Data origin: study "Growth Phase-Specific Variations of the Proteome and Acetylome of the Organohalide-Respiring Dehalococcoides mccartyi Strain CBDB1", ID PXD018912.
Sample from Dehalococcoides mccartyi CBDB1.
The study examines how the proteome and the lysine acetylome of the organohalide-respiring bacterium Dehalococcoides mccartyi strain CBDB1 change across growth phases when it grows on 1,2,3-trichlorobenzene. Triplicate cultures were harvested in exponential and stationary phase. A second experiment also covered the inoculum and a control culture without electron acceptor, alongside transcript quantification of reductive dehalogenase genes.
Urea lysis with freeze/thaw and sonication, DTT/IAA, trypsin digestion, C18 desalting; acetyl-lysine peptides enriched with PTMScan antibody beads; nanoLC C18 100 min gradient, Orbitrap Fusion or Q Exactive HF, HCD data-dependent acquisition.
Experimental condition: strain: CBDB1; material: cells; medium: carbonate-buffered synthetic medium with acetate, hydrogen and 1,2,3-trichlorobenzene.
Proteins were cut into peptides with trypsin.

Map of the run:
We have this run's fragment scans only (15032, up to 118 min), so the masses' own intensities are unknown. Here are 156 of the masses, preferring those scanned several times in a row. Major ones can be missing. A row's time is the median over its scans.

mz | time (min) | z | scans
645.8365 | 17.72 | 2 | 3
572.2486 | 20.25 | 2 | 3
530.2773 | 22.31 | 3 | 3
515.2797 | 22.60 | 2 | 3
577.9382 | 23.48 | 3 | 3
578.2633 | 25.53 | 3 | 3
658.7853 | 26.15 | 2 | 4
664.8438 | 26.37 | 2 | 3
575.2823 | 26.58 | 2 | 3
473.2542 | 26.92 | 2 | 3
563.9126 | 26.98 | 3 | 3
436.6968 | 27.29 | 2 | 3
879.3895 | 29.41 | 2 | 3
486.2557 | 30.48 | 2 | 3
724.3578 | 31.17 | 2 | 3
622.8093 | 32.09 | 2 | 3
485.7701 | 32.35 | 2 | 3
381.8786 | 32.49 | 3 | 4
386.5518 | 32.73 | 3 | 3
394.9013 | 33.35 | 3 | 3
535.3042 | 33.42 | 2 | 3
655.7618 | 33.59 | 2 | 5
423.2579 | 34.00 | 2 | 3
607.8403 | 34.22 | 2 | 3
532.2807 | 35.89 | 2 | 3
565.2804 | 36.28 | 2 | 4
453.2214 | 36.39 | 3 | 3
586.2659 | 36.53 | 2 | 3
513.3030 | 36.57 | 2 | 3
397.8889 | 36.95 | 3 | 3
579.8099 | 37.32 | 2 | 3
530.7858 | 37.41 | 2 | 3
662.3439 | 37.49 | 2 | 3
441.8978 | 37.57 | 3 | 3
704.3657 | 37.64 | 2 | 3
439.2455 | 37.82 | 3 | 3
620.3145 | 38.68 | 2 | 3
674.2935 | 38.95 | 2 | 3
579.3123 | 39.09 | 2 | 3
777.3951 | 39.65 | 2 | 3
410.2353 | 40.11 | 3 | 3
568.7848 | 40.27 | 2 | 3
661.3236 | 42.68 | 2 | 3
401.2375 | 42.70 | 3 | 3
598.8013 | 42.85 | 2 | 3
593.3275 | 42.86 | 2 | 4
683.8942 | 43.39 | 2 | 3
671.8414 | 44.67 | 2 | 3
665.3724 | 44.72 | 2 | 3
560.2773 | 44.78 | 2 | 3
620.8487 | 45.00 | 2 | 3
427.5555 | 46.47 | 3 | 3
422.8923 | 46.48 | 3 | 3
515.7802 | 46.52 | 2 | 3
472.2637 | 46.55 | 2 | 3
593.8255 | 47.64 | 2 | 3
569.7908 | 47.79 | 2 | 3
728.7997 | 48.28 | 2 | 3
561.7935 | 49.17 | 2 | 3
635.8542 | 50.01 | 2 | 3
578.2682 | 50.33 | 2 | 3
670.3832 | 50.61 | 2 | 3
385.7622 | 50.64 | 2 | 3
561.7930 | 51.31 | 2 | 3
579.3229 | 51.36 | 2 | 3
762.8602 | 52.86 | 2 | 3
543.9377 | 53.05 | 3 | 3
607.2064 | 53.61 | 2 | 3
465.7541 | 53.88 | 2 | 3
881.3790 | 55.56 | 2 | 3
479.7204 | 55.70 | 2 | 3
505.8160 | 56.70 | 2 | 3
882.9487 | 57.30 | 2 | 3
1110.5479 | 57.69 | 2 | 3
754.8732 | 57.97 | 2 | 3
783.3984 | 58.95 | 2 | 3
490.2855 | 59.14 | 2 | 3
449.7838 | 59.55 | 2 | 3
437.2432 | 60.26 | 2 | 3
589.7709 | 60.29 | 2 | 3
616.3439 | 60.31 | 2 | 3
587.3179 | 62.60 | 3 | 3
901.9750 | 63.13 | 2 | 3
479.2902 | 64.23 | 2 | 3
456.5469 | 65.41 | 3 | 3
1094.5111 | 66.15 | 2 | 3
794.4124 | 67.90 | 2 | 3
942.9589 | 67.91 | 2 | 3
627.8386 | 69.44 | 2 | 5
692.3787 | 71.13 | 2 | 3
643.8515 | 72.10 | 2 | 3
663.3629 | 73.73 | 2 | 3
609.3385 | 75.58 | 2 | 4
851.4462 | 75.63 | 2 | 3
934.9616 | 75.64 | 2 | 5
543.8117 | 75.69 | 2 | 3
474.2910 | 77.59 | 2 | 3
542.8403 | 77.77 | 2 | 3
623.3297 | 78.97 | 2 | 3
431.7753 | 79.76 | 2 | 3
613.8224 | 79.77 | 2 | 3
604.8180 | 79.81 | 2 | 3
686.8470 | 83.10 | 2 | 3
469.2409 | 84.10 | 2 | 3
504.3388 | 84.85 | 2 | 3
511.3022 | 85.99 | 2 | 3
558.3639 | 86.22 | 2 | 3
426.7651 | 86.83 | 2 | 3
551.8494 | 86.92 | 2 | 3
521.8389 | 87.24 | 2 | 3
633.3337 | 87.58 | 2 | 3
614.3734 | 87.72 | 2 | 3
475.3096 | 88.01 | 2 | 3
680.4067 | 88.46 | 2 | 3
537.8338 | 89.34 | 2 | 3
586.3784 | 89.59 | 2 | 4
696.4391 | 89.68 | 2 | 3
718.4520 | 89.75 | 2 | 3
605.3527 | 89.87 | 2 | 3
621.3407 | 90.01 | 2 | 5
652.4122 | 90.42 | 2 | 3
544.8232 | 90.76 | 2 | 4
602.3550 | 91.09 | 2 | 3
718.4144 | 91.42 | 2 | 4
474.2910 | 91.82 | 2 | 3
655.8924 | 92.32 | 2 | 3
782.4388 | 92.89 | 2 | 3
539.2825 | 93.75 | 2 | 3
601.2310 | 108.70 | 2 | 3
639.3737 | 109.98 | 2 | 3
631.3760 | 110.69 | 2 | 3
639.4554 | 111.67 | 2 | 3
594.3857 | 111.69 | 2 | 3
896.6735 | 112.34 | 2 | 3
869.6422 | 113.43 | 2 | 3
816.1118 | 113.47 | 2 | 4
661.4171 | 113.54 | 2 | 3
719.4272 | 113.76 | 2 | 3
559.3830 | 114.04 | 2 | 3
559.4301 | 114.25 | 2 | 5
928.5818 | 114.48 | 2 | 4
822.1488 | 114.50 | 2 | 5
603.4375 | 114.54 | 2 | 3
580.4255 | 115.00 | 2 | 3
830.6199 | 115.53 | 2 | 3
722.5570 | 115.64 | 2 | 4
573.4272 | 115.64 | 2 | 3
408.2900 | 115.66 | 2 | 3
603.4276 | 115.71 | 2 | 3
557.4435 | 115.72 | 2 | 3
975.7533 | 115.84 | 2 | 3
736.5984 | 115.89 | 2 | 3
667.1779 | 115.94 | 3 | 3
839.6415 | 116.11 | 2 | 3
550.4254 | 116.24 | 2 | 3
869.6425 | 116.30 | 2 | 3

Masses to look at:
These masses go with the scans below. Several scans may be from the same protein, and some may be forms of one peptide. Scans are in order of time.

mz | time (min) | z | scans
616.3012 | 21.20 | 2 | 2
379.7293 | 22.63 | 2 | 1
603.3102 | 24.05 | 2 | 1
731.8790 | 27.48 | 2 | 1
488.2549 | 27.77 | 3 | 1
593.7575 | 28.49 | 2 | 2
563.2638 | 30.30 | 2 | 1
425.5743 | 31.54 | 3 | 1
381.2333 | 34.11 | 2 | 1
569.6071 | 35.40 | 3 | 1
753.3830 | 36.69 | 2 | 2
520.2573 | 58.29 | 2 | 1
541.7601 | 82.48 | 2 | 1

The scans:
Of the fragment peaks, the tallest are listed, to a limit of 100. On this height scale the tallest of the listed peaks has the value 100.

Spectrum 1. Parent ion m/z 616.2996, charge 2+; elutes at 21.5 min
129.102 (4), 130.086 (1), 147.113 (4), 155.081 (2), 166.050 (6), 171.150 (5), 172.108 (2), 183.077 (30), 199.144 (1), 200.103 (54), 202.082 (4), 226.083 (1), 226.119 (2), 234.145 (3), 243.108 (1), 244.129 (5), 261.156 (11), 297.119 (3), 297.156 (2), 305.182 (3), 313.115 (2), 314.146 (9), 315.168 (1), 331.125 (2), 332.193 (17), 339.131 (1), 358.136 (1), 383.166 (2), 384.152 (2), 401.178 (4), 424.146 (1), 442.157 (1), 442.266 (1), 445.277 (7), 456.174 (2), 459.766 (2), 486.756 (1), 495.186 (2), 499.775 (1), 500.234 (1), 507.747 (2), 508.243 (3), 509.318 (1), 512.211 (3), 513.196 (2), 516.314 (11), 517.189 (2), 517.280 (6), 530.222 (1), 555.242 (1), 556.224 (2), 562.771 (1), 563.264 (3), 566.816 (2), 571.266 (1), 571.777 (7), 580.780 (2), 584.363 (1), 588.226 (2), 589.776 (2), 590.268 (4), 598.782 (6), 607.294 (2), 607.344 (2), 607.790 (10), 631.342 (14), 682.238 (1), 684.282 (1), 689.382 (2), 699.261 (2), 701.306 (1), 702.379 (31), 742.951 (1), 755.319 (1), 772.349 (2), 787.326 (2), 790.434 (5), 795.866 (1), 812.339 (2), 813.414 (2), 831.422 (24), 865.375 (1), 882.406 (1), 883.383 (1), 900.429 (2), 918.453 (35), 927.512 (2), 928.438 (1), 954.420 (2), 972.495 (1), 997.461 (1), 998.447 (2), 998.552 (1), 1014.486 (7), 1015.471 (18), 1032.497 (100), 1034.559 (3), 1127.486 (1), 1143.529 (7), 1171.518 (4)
Best candidate: AQNSEADALANK
Assignment confidence: 99%
Also possible: nothing close
Peak assignments: 147.113 -> y1; 261.156 -> y2; 332.193 -> y3; 445.277 -> y4; 516.314 -> y5; 631.342 -> y6; 702.379 -> y7; 831.422 -> y8; 918.453 -> y9; 1032.497 -> y10; 580.780 -> y11(2+); 200.103 -> b2; 314.146 -> b3; 401.178 -> b4; 530.222 -> b5; 787.326 -> b8; 129.102 -> y1-H2O; 130.086 -> y1-NH3; 244.129 -> y2-NH3; 315.168 -> y3-NH3; 813.414 -> y8-H2O; 1014.486 -> y10-H2O; 1015.471 -> y10-NH3; 507.747 -> y10-H2O(2+); 508.243 -> y10-NH3(2+); 1143.529 -> y11-NH3; 571.777 -> y11-H2O(2+); 183.077 -> b2-NH3; 297.119 -> b3-NH3; 383.166 -> b4-H2O; 384.152 -> b4-NH3; 512.211 -> b5-H2O; 513.196 -> b5-NH3; 699.261 -> b7-NH3; 883.383 -> b9-NH3; 954.420 -> b10-NH3; 172.108 -> a2; 607.294 -> prec-H2O(2+); 607.790 -> prec-NH3(2+); 202.082 -> internal NS; 243.108 -> internal QN; 313.115 -> internal NSE-H2O; 331.125 -> internal NSE

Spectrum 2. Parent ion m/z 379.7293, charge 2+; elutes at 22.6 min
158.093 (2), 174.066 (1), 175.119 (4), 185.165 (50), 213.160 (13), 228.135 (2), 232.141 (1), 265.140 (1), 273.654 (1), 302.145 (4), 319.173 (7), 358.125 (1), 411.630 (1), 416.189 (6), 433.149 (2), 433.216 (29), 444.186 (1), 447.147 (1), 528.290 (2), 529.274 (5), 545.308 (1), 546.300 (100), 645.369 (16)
Best candidate: LVINSGR
Assignment confidence: 99%
Also possible: nothing close
Peak assignments: 175.119 -> y1; 232.141 -> y2; 319.173 -> y3; 433.216 -> y4; 546.300 -> y5; 273.654 -> y5(2+); 645.369 -> y6; 213.160 -> b2; 158.093 -> y1-NH3; 302.145 -> y3-NH3; 416.189 -> y4-NH3; 528.290 -> y5-H2O; 529.274 -> y5-NH3; 265.140 -> y5-NH3(2+); 185.165 -> a2; 228.135 -> internal IN

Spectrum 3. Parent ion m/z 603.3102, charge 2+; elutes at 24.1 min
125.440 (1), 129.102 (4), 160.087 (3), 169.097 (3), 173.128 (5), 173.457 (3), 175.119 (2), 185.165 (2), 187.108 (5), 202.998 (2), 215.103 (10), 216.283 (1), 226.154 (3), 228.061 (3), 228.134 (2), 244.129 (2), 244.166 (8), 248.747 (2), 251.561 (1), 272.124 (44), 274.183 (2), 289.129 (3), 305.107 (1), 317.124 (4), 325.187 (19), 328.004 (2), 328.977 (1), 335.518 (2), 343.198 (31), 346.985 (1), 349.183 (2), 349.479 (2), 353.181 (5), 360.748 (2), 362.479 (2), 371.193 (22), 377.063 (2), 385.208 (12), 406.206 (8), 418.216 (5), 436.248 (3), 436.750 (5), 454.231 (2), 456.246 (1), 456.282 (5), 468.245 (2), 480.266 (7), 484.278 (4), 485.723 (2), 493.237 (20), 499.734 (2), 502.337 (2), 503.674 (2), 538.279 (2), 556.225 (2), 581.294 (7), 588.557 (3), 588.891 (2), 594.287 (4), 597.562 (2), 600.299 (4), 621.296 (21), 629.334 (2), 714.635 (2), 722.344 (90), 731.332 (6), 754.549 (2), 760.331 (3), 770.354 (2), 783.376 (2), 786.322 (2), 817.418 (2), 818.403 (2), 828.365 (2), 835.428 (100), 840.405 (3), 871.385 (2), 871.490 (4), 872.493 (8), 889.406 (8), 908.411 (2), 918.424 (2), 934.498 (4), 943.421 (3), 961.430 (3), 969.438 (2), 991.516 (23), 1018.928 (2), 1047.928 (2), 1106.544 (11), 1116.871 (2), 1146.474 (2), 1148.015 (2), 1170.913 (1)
Best candidate: VDGVITQSGSSR
Assignment confidence: 99%
Also possible: nothing close
Peak assignments: 175.119 -> y1; 349.183 -> y3; 406.206 -> y4; 493.237 -> y5; 621.296 -> y6; 722.344 -> y7; 835.428 -> y8; 418.216 -> y8(2+); 934.498 -> y9; 991.516 -> y10; 1106.544 -> y11; 215.103 -> b2; 272.124 -> b3; 371.193 -> b4; 484.278 -> b5; 817.418 -> y8-H2O; 818.403 -> y8-NH3; 353.181 -> b4-H2O; 840.405 -> b9-NH3; 187.108 -> a2; 244.129 -> a3; 343.198 -> a4; 456.282 -> a5; 385.208 -> internal DGVI

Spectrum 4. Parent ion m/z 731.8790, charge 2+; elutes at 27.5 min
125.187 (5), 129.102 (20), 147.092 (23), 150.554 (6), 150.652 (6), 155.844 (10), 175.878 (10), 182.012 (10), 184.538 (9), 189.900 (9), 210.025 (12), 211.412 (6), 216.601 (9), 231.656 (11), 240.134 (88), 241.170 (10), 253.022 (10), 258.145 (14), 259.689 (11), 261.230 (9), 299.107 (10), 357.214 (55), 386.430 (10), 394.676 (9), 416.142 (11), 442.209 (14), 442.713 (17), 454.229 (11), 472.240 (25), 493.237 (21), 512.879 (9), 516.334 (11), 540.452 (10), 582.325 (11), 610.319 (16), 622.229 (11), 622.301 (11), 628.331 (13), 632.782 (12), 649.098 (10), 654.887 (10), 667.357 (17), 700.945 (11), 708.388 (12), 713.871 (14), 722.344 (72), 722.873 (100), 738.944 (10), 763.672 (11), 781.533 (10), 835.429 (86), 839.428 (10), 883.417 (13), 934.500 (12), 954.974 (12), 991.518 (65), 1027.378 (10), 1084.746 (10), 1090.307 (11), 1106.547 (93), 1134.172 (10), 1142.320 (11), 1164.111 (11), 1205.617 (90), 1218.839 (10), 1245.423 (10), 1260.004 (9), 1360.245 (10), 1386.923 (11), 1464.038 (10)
Compared with scan 3, the neutral mass is about 257.14 Da heavier. Recurring here: scan 3's y5, y7, y8, y9, y10 and y11. Moved by the same mass: scan 3's b2 to 472.240 (b4 here), b4 to 628.331 (b6 here).
Best candidate: EKVDGVITQSGSSR
Assignment confidence: 99%
Also possible: nothing close
Peak assignments: 493.237 -> y5; 722.344 -> y7; 835.429 -> y8; 934.500 -> y9; 991.518 -> y10; 1106.547 -> y11; 1205.617 -> y12; 667.357 -> y13(2+); 258.145 -> b2; 357.214 -> b3; 472.240 -> b4; 628.331 -> b6; 240.134 -> b2-H2O; 454.229 -> b4-H2O; 610.319 -> b6-H2O; 722.873 -> prec-H2O(2+)

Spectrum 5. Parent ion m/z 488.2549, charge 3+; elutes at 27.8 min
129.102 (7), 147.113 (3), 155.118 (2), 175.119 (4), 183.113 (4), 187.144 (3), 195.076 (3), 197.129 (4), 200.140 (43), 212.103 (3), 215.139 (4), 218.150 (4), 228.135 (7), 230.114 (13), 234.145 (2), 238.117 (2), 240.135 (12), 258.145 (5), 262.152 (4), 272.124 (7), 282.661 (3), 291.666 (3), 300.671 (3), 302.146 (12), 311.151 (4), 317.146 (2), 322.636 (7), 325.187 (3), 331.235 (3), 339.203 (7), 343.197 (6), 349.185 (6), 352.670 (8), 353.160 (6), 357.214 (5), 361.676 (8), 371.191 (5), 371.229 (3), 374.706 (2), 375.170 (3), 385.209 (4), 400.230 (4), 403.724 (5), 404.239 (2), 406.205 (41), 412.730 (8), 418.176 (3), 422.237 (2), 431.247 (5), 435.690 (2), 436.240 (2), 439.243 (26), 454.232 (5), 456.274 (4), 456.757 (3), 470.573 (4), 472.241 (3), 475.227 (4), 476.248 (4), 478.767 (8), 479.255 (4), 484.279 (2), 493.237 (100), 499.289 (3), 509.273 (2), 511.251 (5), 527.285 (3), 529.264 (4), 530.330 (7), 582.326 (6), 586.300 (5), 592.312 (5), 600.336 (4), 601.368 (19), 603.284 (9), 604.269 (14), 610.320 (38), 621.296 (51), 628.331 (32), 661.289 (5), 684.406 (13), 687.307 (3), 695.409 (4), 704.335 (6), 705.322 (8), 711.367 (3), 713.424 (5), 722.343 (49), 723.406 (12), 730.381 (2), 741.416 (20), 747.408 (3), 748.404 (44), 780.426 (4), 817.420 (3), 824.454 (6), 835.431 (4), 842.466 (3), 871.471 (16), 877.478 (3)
Same neutral mass as scan 4, at another charge and at about the same time. Recurring here: that scan's b2, b3, b4, b6, y5, y7 and y8.
Best candidate: EKVDGVITQSGSSR
Assignment confidence: 99%
Also possible: nothing close
Peak assignments: 175.119 -> y1; 262.152 -> y2; 349.185 -> y3; 406.205 -> y4; 493.237 -> y5; 621.296 -> y6; 311.151 -> y6(2+); 722.343 -> y7; 361.676 -> y7(2+); 835.431 -> y8; 258.145 -> b2; 357.214 -> b3; 472.241 -> b4; 529.264 -> b5; 628.331 -> b6; 741.416 -> b7; 842.466 -> b8; 475.227 -> y5-H2O; 238.117 -> y5-H2O(2+); 603.284 -> y6-H2O; 604.269 -> y6-NH3; 302.146 -> y6-H2O(2+); 704.335 -> y7-H2O; 705.322 -> y7-NH3; 352.670 -> y7-H2O(2+); 353.160 -> y7-NH3(2+); 817.420 -> y8-H2O; 240.135 -> b2-H2O; 339.203 -> b3-H2O; 454.232 -> b4-H2O; 511.251 -> b5-H2O; 610.320 -> b6-H2O; 723.406 -> b7-H2O; 824.454 -> b8-H2O; 412.730 -> b8-H2O(2+); 600.336 -> a6; 713.424 -> a7; 187.144 -> internal IT-CO; 197.129 -> internal IT-H2O; 212.103 -> internal TQ-H2O; 215.139 -> internal IT; 230.114 -> internal TQ; 272.124 -> internal VDG; 317.146 -> internal TQS; 343.197 -> internal KVD; 371.191 -> internal VDGV; 371.229 -> internal GVIT; 385.209 -> internal DGVI
Probably mixed in: NIM(ox)AAQIAK [z=2] - 147.113 -> y1; 218.150 -> y2; 228.135 -> b2; 331.235 -> y3; 375.170 -> b3; 530.330 -> y5; 601.368 -> y6; 748.404 -> y7

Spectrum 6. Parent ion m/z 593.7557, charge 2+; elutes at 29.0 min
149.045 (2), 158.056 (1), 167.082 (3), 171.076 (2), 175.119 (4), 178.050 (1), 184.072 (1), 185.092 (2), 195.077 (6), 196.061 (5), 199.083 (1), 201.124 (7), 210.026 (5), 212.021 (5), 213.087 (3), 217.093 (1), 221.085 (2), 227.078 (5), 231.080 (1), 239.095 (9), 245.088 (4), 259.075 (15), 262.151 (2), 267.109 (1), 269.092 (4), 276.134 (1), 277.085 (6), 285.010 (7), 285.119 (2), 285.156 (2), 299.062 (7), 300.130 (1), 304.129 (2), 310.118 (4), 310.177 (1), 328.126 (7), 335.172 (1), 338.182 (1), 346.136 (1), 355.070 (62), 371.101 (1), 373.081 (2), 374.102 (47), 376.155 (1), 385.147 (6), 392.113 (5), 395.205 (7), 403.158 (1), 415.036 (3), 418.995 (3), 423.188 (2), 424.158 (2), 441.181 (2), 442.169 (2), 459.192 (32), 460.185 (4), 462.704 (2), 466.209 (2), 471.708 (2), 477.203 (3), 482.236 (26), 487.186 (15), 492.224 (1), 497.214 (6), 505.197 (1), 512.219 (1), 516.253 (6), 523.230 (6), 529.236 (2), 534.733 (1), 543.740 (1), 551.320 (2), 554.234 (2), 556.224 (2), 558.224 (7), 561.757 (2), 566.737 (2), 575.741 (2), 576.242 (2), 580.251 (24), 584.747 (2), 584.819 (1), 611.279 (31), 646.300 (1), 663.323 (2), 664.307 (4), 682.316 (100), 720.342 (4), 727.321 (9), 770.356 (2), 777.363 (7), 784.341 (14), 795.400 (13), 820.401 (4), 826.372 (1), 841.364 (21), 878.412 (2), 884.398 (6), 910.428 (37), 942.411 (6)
Best candidate: EM(ox)DIAESGYR
Assignment confidence: 99%
Also possible: nothing close
Peak assignments: 175.119 -> y1; 338.182 -> y2; 395.205 -> y3; 482.236 -> y4; 611.279 -> y5; 682.316 -> y6; 795.400 -> y7; 910.428 -> y8; 529.236 -> y9(2+); 277.085 -> b2; 392.113 -> b3; 505.197 -> b4; 664.307 -> y6-H2O; 213.087 -> b2-CH4SO; 259.075 -> b2-H2O; 374.102 -> b3-H2O; 487.186 -> b4-H2O; 558.224 -> b5-H2O; 477.203 -> a4; 561.757 -> prec-CH4SO(2+); 584.747 -> prec-H2O(2+); 376.155 -> internal M(ox)DI

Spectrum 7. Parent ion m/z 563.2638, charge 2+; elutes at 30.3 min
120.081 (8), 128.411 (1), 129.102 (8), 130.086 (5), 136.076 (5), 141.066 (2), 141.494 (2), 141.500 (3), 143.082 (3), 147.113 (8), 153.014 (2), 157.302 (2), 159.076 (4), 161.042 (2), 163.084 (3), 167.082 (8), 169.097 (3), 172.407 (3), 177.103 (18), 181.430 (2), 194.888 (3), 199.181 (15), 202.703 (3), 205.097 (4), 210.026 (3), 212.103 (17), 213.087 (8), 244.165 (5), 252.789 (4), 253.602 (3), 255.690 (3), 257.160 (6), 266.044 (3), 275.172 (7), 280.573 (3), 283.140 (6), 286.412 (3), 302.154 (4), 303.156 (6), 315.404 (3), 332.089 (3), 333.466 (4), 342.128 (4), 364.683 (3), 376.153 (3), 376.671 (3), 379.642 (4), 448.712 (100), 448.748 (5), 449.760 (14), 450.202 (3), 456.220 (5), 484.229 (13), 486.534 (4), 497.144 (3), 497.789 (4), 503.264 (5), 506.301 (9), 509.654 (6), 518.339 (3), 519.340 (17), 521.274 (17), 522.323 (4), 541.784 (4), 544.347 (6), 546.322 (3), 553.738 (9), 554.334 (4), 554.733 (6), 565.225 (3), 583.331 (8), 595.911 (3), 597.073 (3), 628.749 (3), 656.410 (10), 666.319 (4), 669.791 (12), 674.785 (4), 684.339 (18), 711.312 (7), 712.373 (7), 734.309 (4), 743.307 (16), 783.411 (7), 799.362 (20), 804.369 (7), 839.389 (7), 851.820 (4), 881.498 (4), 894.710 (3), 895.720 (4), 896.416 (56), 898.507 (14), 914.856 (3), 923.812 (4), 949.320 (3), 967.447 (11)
Best candidate: ASAPDYPNYK
Assignment confidence: 95%
Also possible: nothing close
Peak assignments: 147.113 -> y1; 521.274 -> y4; 684.339 -> y5; 799.362 -> y6; 896.416 -> y7; 448.712 -> y7(2+); 967.447 -> y8; 484.229 -> y8(2+); 159.076 -> b2; 129.102 -> y1-H2O; 130.086 -> y1-NH3; 503.264 -> y4-H2O; 141.066 -> b2-H2O; 212.103 -> b3-H2O; 376.153 -> internal PDY; 136.076 -> Y immonium

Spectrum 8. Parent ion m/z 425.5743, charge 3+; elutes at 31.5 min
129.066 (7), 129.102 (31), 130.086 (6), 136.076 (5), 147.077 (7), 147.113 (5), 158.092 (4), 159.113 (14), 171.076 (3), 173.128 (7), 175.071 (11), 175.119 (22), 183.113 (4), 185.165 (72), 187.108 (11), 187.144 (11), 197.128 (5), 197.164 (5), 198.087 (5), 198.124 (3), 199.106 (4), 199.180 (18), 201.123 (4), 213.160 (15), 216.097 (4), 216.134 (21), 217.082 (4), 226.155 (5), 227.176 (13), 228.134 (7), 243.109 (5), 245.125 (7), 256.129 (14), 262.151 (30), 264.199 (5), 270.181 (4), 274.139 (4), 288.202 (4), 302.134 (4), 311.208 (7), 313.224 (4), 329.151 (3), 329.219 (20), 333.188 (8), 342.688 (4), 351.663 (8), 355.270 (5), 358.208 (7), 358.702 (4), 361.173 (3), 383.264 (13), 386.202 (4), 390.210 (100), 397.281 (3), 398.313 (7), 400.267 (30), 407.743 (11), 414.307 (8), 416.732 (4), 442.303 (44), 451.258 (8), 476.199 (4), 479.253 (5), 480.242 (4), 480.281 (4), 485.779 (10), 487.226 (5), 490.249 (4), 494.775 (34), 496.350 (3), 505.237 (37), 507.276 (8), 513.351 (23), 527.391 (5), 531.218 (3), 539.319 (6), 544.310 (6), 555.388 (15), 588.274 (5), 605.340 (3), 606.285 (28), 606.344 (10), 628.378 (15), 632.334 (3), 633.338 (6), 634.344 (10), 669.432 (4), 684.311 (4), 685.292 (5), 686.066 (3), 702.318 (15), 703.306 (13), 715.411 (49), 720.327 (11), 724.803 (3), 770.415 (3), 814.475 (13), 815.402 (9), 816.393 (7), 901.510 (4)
Best candidate: SKIIINTDGASR
Assignment confidence: 99%
Also possible: nothing close
Peak assignments: 175.119 -> y1; 262.151 -> y2; 333.188 -> y3; 390.210 -> y4; 505.237 -> y5; 606.285 -> y6; 720.327 -> y7; 216.134 -> b2; 329.219 -> b3; 442.303 -> b4; 555.388 -> b5; 669.432 -> b6; 158.092 -> y1-NH3; 245.125 -> y2-NH3; 487.226 -> y5-H2O; 588.274 -> y6-H2O; 702.318 -> y7-H2O; 703.306 -> y7-NH3; 351.663 -> y7-H2O(2+); 815.402 -> y8-H2O; 816.393 -> y8-NH3; 198.124 -> b2-H2O; 199.106 -> b2-NH3; 311.208 -> b3-H2O; 414.307 -> a4; 527.391 -> a5; 198.087 -> internal GAS-H2O; 216.097 -> internal GAS; 355.270 -> internal KII

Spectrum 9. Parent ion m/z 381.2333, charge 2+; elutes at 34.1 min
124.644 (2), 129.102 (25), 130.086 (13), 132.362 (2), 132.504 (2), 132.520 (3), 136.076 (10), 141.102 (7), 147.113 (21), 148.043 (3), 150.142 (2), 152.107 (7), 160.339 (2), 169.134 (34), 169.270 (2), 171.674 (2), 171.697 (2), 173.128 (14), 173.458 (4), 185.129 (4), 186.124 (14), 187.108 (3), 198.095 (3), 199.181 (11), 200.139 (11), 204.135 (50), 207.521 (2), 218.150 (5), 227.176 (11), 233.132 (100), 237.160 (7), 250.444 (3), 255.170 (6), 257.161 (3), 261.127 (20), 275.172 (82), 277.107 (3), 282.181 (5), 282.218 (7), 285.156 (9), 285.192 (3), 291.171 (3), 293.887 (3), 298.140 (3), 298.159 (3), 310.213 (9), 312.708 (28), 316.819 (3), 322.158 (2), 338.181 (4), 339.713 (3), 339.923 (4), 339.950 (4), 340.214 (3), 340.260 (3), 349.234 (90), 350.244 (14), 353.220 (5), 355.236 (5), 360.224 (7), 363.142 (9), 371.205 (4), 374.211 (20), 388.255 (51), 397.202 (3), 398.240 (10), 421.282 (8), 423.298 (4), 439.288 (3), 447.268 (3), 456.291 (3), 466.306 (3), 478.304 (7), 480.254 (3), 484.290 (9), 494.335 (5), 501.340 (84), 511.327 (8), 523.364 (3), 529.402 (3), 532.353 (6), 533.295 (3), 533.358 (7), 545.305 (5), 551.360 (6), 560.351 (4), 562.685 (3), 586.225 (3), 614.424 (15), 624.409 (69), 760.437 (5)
Best candidate: M(ox)ILLAGK
Assignment confidence: 99%
Also possible: nothing close
Peak assignments: 147.113 -> y1; 204.135 -> y2; 275.172 -> y3; 388.255 -> y4; 501.340 -> y5; 614.424 -> y6; 261.127 -> b2; 374.211 -> b3; 129.102 -> y1-H2O; 130.086 -> y1-NH3; 186.124 -> y2-H2O; 187.108 -> y2-NH3; 257.161 -> y3-H2O; 310.213 -> b3-CH4SO; 423.298 -> b4-CH4SO; 494.335 -> b5-CH4SO; 233.132 -> a2; 349.234 -> prec-CH4SO(2+); 185.129 -> internal LA; 199.181 -> internal IL-CO; 227.176 -> internal IL; 340.260 -> internal ILL; 355.236 -> internal LLAG

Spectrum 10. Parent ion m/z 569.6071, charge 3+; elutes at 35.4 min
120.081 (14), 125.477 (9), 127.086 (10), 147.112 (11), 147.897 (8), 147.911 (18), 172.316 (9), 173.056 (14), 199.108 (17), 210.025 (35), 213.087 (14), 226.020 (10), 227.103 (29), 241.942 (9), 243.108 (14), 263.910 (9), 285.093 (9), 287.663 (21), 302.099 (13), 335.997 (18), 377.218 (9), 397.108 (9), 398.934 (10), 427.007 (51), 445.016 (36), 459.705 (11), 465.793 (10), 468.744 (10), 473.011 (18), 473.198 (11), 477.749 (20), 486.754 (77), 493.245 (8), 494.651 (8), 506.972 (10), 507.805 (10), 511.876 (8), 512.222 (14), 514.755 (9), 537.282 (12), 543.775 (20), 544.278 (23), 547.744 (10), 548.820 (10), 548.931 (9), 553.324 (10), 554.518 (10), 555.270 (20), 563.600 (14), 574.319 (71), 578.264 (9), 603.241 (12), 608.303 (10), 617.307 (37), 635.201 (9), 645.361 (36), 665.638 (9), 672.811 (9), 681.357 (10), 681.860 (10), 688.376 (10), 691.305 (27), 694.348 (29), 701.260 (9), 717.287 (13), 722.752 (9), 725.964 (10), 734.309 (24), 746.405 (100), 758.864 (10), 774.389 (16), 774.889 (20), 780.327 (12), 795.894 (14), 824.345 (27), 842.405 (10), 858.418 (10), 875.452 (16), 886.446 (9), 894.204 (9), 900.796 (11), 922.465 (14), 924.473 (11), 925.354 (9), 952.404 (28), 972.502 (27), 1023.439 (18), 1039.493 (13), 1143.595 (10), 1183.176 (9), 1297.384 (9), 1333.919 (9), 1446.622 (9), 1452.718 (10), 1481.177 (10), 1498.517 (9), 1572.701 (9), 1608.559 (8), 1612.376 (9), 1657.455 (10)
Best candidate: unassigned

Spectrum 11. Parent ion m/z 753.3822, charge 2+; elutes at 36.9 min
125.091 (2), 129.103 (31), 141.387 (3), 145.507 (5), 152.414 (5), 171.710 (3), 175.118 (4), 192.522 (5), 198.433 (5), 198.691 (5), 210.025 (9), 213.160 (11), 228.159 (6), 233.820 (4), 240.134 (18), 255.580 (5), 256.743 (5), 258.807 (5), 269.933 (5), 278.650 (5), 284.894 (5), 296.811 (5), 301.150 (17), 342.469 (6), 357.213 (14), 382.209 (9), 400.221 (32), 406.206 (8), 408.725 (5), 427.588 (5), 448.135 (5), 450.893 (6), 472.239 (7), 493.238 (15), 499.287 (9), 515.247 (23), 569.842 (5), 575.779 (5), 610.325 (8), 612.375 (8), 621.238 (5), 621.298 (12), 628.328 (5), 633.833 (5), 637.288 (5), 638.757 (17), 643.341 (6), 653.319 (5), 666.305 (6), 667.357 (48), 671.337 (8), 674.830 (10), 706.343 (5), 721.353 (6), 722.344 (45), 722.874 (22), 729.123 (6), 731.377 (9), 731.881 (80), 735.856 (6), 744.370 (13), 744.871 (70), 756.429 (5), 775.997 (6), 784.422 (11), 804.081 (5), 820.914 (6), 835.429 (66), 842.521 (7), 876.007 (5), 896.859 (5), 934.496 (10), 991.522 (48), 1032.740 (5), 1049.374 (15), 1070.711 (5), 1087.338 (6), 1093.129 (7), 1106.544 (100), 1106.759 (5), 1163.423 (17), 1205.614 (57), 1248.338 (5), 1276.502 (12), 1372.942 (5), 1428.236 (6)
Relative to scan 4, this peptide measures about 43.01 Da heavier. Shared peaks include that scan's y5, y7, y8, y9, y10, y11, y12 and y13(2+). Shifted by that mass: that scan's b2 to 301.150, b3 to 400.221, b4 to 515.247, b6 to 671.337.
Best candidate: (carb)-EKVDGVITQSGSSR
Assignment confidence: 85%
Also possible: nothing close
Peak assignments: 175.118 -> y1; 406.206 -> y4; 493.238 -> y5; 621.298 -> y6; 722.344 -> y7; 835.429 -> y8; 934.496 -> y9; 991.522 -> y10; 1106.544 -> y11; 1205.614 -> y12; 667.357 -> y13(2+); 301.150 -> b2; 400.221 -> b3; 515.247 -> b4; 671.337 -> b6; 784.422 -> b7; 382.209 -> b3-H2O; 653.319 -> b6-H2O; 643.341 -> a6; 756.429 -> a7; 744.370 -> prec-H2O(2+); 744.871 -> prec-NH3(2+); 213.160 -> internal VI

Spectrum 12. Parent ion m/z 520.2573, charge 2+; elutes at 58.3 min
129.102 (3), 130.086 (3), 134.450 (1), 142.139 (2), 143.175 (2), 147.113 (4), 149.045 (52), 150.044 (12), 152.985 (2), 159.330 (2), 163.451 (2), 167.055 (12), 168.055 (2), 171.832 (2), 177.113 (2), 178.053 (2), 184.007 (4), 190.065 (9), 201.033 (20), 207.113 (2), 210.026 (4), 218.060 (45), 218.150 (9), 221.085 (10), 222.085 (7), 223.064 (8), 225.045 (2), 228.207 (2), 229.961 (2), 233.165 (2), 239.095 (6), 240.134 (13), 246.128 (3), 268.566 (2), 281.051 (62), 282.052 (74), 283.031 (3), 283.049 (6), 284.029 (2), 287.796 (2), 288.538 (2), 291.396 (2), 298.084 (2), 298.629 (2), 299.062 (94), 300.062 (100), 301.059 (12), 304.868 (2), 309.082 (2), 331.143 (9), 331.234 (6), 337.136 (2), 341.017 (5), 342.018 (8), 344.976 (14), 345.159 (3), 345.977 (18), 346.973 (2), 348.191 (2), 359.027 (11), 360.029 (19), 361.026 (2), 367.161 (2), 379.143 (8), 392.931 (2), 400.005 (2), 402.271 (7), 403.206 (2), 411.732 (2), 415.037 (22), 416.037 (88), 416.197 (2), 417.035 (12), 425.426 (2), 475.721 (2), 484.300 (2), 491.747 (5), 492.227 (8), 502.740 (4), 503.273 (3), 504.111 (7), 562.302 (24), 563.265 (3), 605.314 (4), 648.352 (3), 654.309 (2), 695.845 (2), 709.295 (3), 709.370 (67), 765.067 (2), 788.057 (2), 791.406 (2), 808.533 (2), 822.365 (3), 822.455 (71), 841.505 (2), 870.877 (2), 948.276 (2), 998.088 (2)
Best candidate: GC(cam)LFC(cam)AIAK
Assignment confidence: 99%
Also possible: nothing close
Peak assignments: 147.113 -> y1; 218.150 -> y2; 331.234 -> y3; 402.271 -> y4; 562.302 -> y5; 709.370 -> y6; 822.455 -> y7; 411.732 -> y7(2+); 491.747 -> y8(2+); 218.060 -> b2; 331.143 -> b3; 822.365 -> b7; 129.102 -> y1-H2O; 130.086 -> y1-NH3; 190.065 -> a2; 345.159 -> internal C(cam)AI; 379.143 -> internal FC(cam)A; 416.197 -> internal C(cam)AIA; 492.227 -> internal LFC(cam)A

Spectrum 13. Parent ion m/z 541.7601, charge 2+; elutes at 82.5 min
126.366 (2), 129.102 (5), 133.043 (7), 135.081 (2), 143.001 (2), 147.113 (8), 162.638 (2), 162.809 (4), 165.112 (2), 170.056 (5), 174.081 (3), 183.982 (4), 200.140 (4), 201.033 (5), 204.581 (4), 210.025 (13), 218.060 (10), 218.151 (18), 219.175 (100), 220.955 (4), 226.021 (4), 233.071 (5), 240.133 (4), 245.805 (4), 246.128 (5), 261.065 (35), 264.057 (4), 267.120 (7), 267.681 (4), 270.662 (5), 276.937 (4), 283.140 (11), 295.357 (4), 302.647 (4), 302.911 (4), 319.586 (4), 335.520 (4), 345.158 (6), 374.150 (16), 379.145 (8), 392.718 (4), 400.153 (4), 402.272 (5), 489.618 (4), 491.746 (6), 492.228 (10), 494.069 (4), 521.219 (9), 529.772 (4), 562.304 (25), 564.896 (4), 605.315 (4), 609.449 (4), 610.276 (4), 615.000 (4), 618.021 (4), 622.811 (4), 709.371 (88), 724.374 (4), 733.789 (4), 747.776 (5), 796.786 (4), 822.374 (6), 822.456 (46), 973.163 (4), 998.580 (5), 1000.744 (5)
Compared with scan 12, this peptide measures about 43.01 Da heavier. Recurring here: scan 12's y1, y2, y4, y5, y6, y7 and y8(2+). Shifted by that mass: that scan's b2 to 261.065, b3 to 374.150.
Best candidate: (carb)-GC(cam)LFC(cam)AIAK
Assignment confidence: 90%
Also possible: nothing close
Peak assignments: 147.113 -> y1; 218.151 -> y2; 402.272 -> y4; 562.304 -> y5; 709.371 -> y6; 822.456 -> y7; 491.746 -> y8(2+); 261.065 -> b2; 374.150 -> b3; 521.219 -> b4; 129.102 -> y1-H2O; 200.140 -> y2-H2O; 233.071 -> a2; 345.158 -> internal C(cam)AI; 379.145 -> internal FC(cam)A; 492.228 -> internal LFC(cam)A; 133.043 -> C(cam) immonium

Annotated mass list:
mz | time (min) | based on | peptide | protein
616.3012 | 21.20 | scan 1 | AQNSEADALANK | Ribonuclease HI family protein (A0AB38ZBZ8)
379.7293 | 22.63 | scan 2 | LVINSGR | cbdbA415
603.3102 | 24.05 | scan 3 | VDGVITQSGSSR | Iron hydrogenase (A0A0V8M3T7)
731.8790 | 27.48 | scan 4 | EKVDGVITQSGSSR | Iron hydrogenase (A0A0V8M3T7)
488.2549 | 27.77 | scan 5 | EKVDGVITQSGSSR | Iron hydrogenase (A0A0V8M3T7)
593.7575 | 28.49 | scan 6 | EM(ox)DIAESGYR | cbdbA415
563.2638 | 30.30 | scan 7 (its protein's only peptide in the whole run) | ASAPDYPNYK | Hypothetical membrane protein (A0A916NW16) (rests on one peptide)
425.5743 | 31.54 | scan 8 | SKIIINTDGASR | Ribonuclease HI family protein (A0AB38ZBZ8)
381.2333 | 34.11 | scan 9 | M(ox)ILLAGK | cbdbA415
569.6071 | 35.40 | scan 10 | not assigned | -
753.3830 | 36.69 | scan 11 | (carb)-EKVDGVITQSGSSR | Iron hydrogenase (A0A0V8M3T7)
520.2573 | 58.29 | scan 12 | GC(cam)LFC(cam)AIAK | cbdbA415
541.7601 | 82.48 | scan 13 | (carb)-GC(cam)LFC(cam)AIAK | cbdbA415

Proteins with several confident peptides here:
- Scans 1 and 8: 2 peptides of Ribonuclease HI family protein (VLL09_03510, A0AB38ZBZ8). These scans cover residues 2-13 and 117-128 of its 134 residues.
- Scans 2, 6, 9, 12 and 13: 4 peptides of HIT domain protein (cbdbA415, A0A916P3N2). These scans cover residues 2-10, 63-69 and 73-89 of its 113 residues.
- Scans 3, 4, 5 and 11: 2 peptides of Iron hydrogenase (DA01_03260, A0A0V8M3T7). These scans cover residues 7-20 of its 155 residues.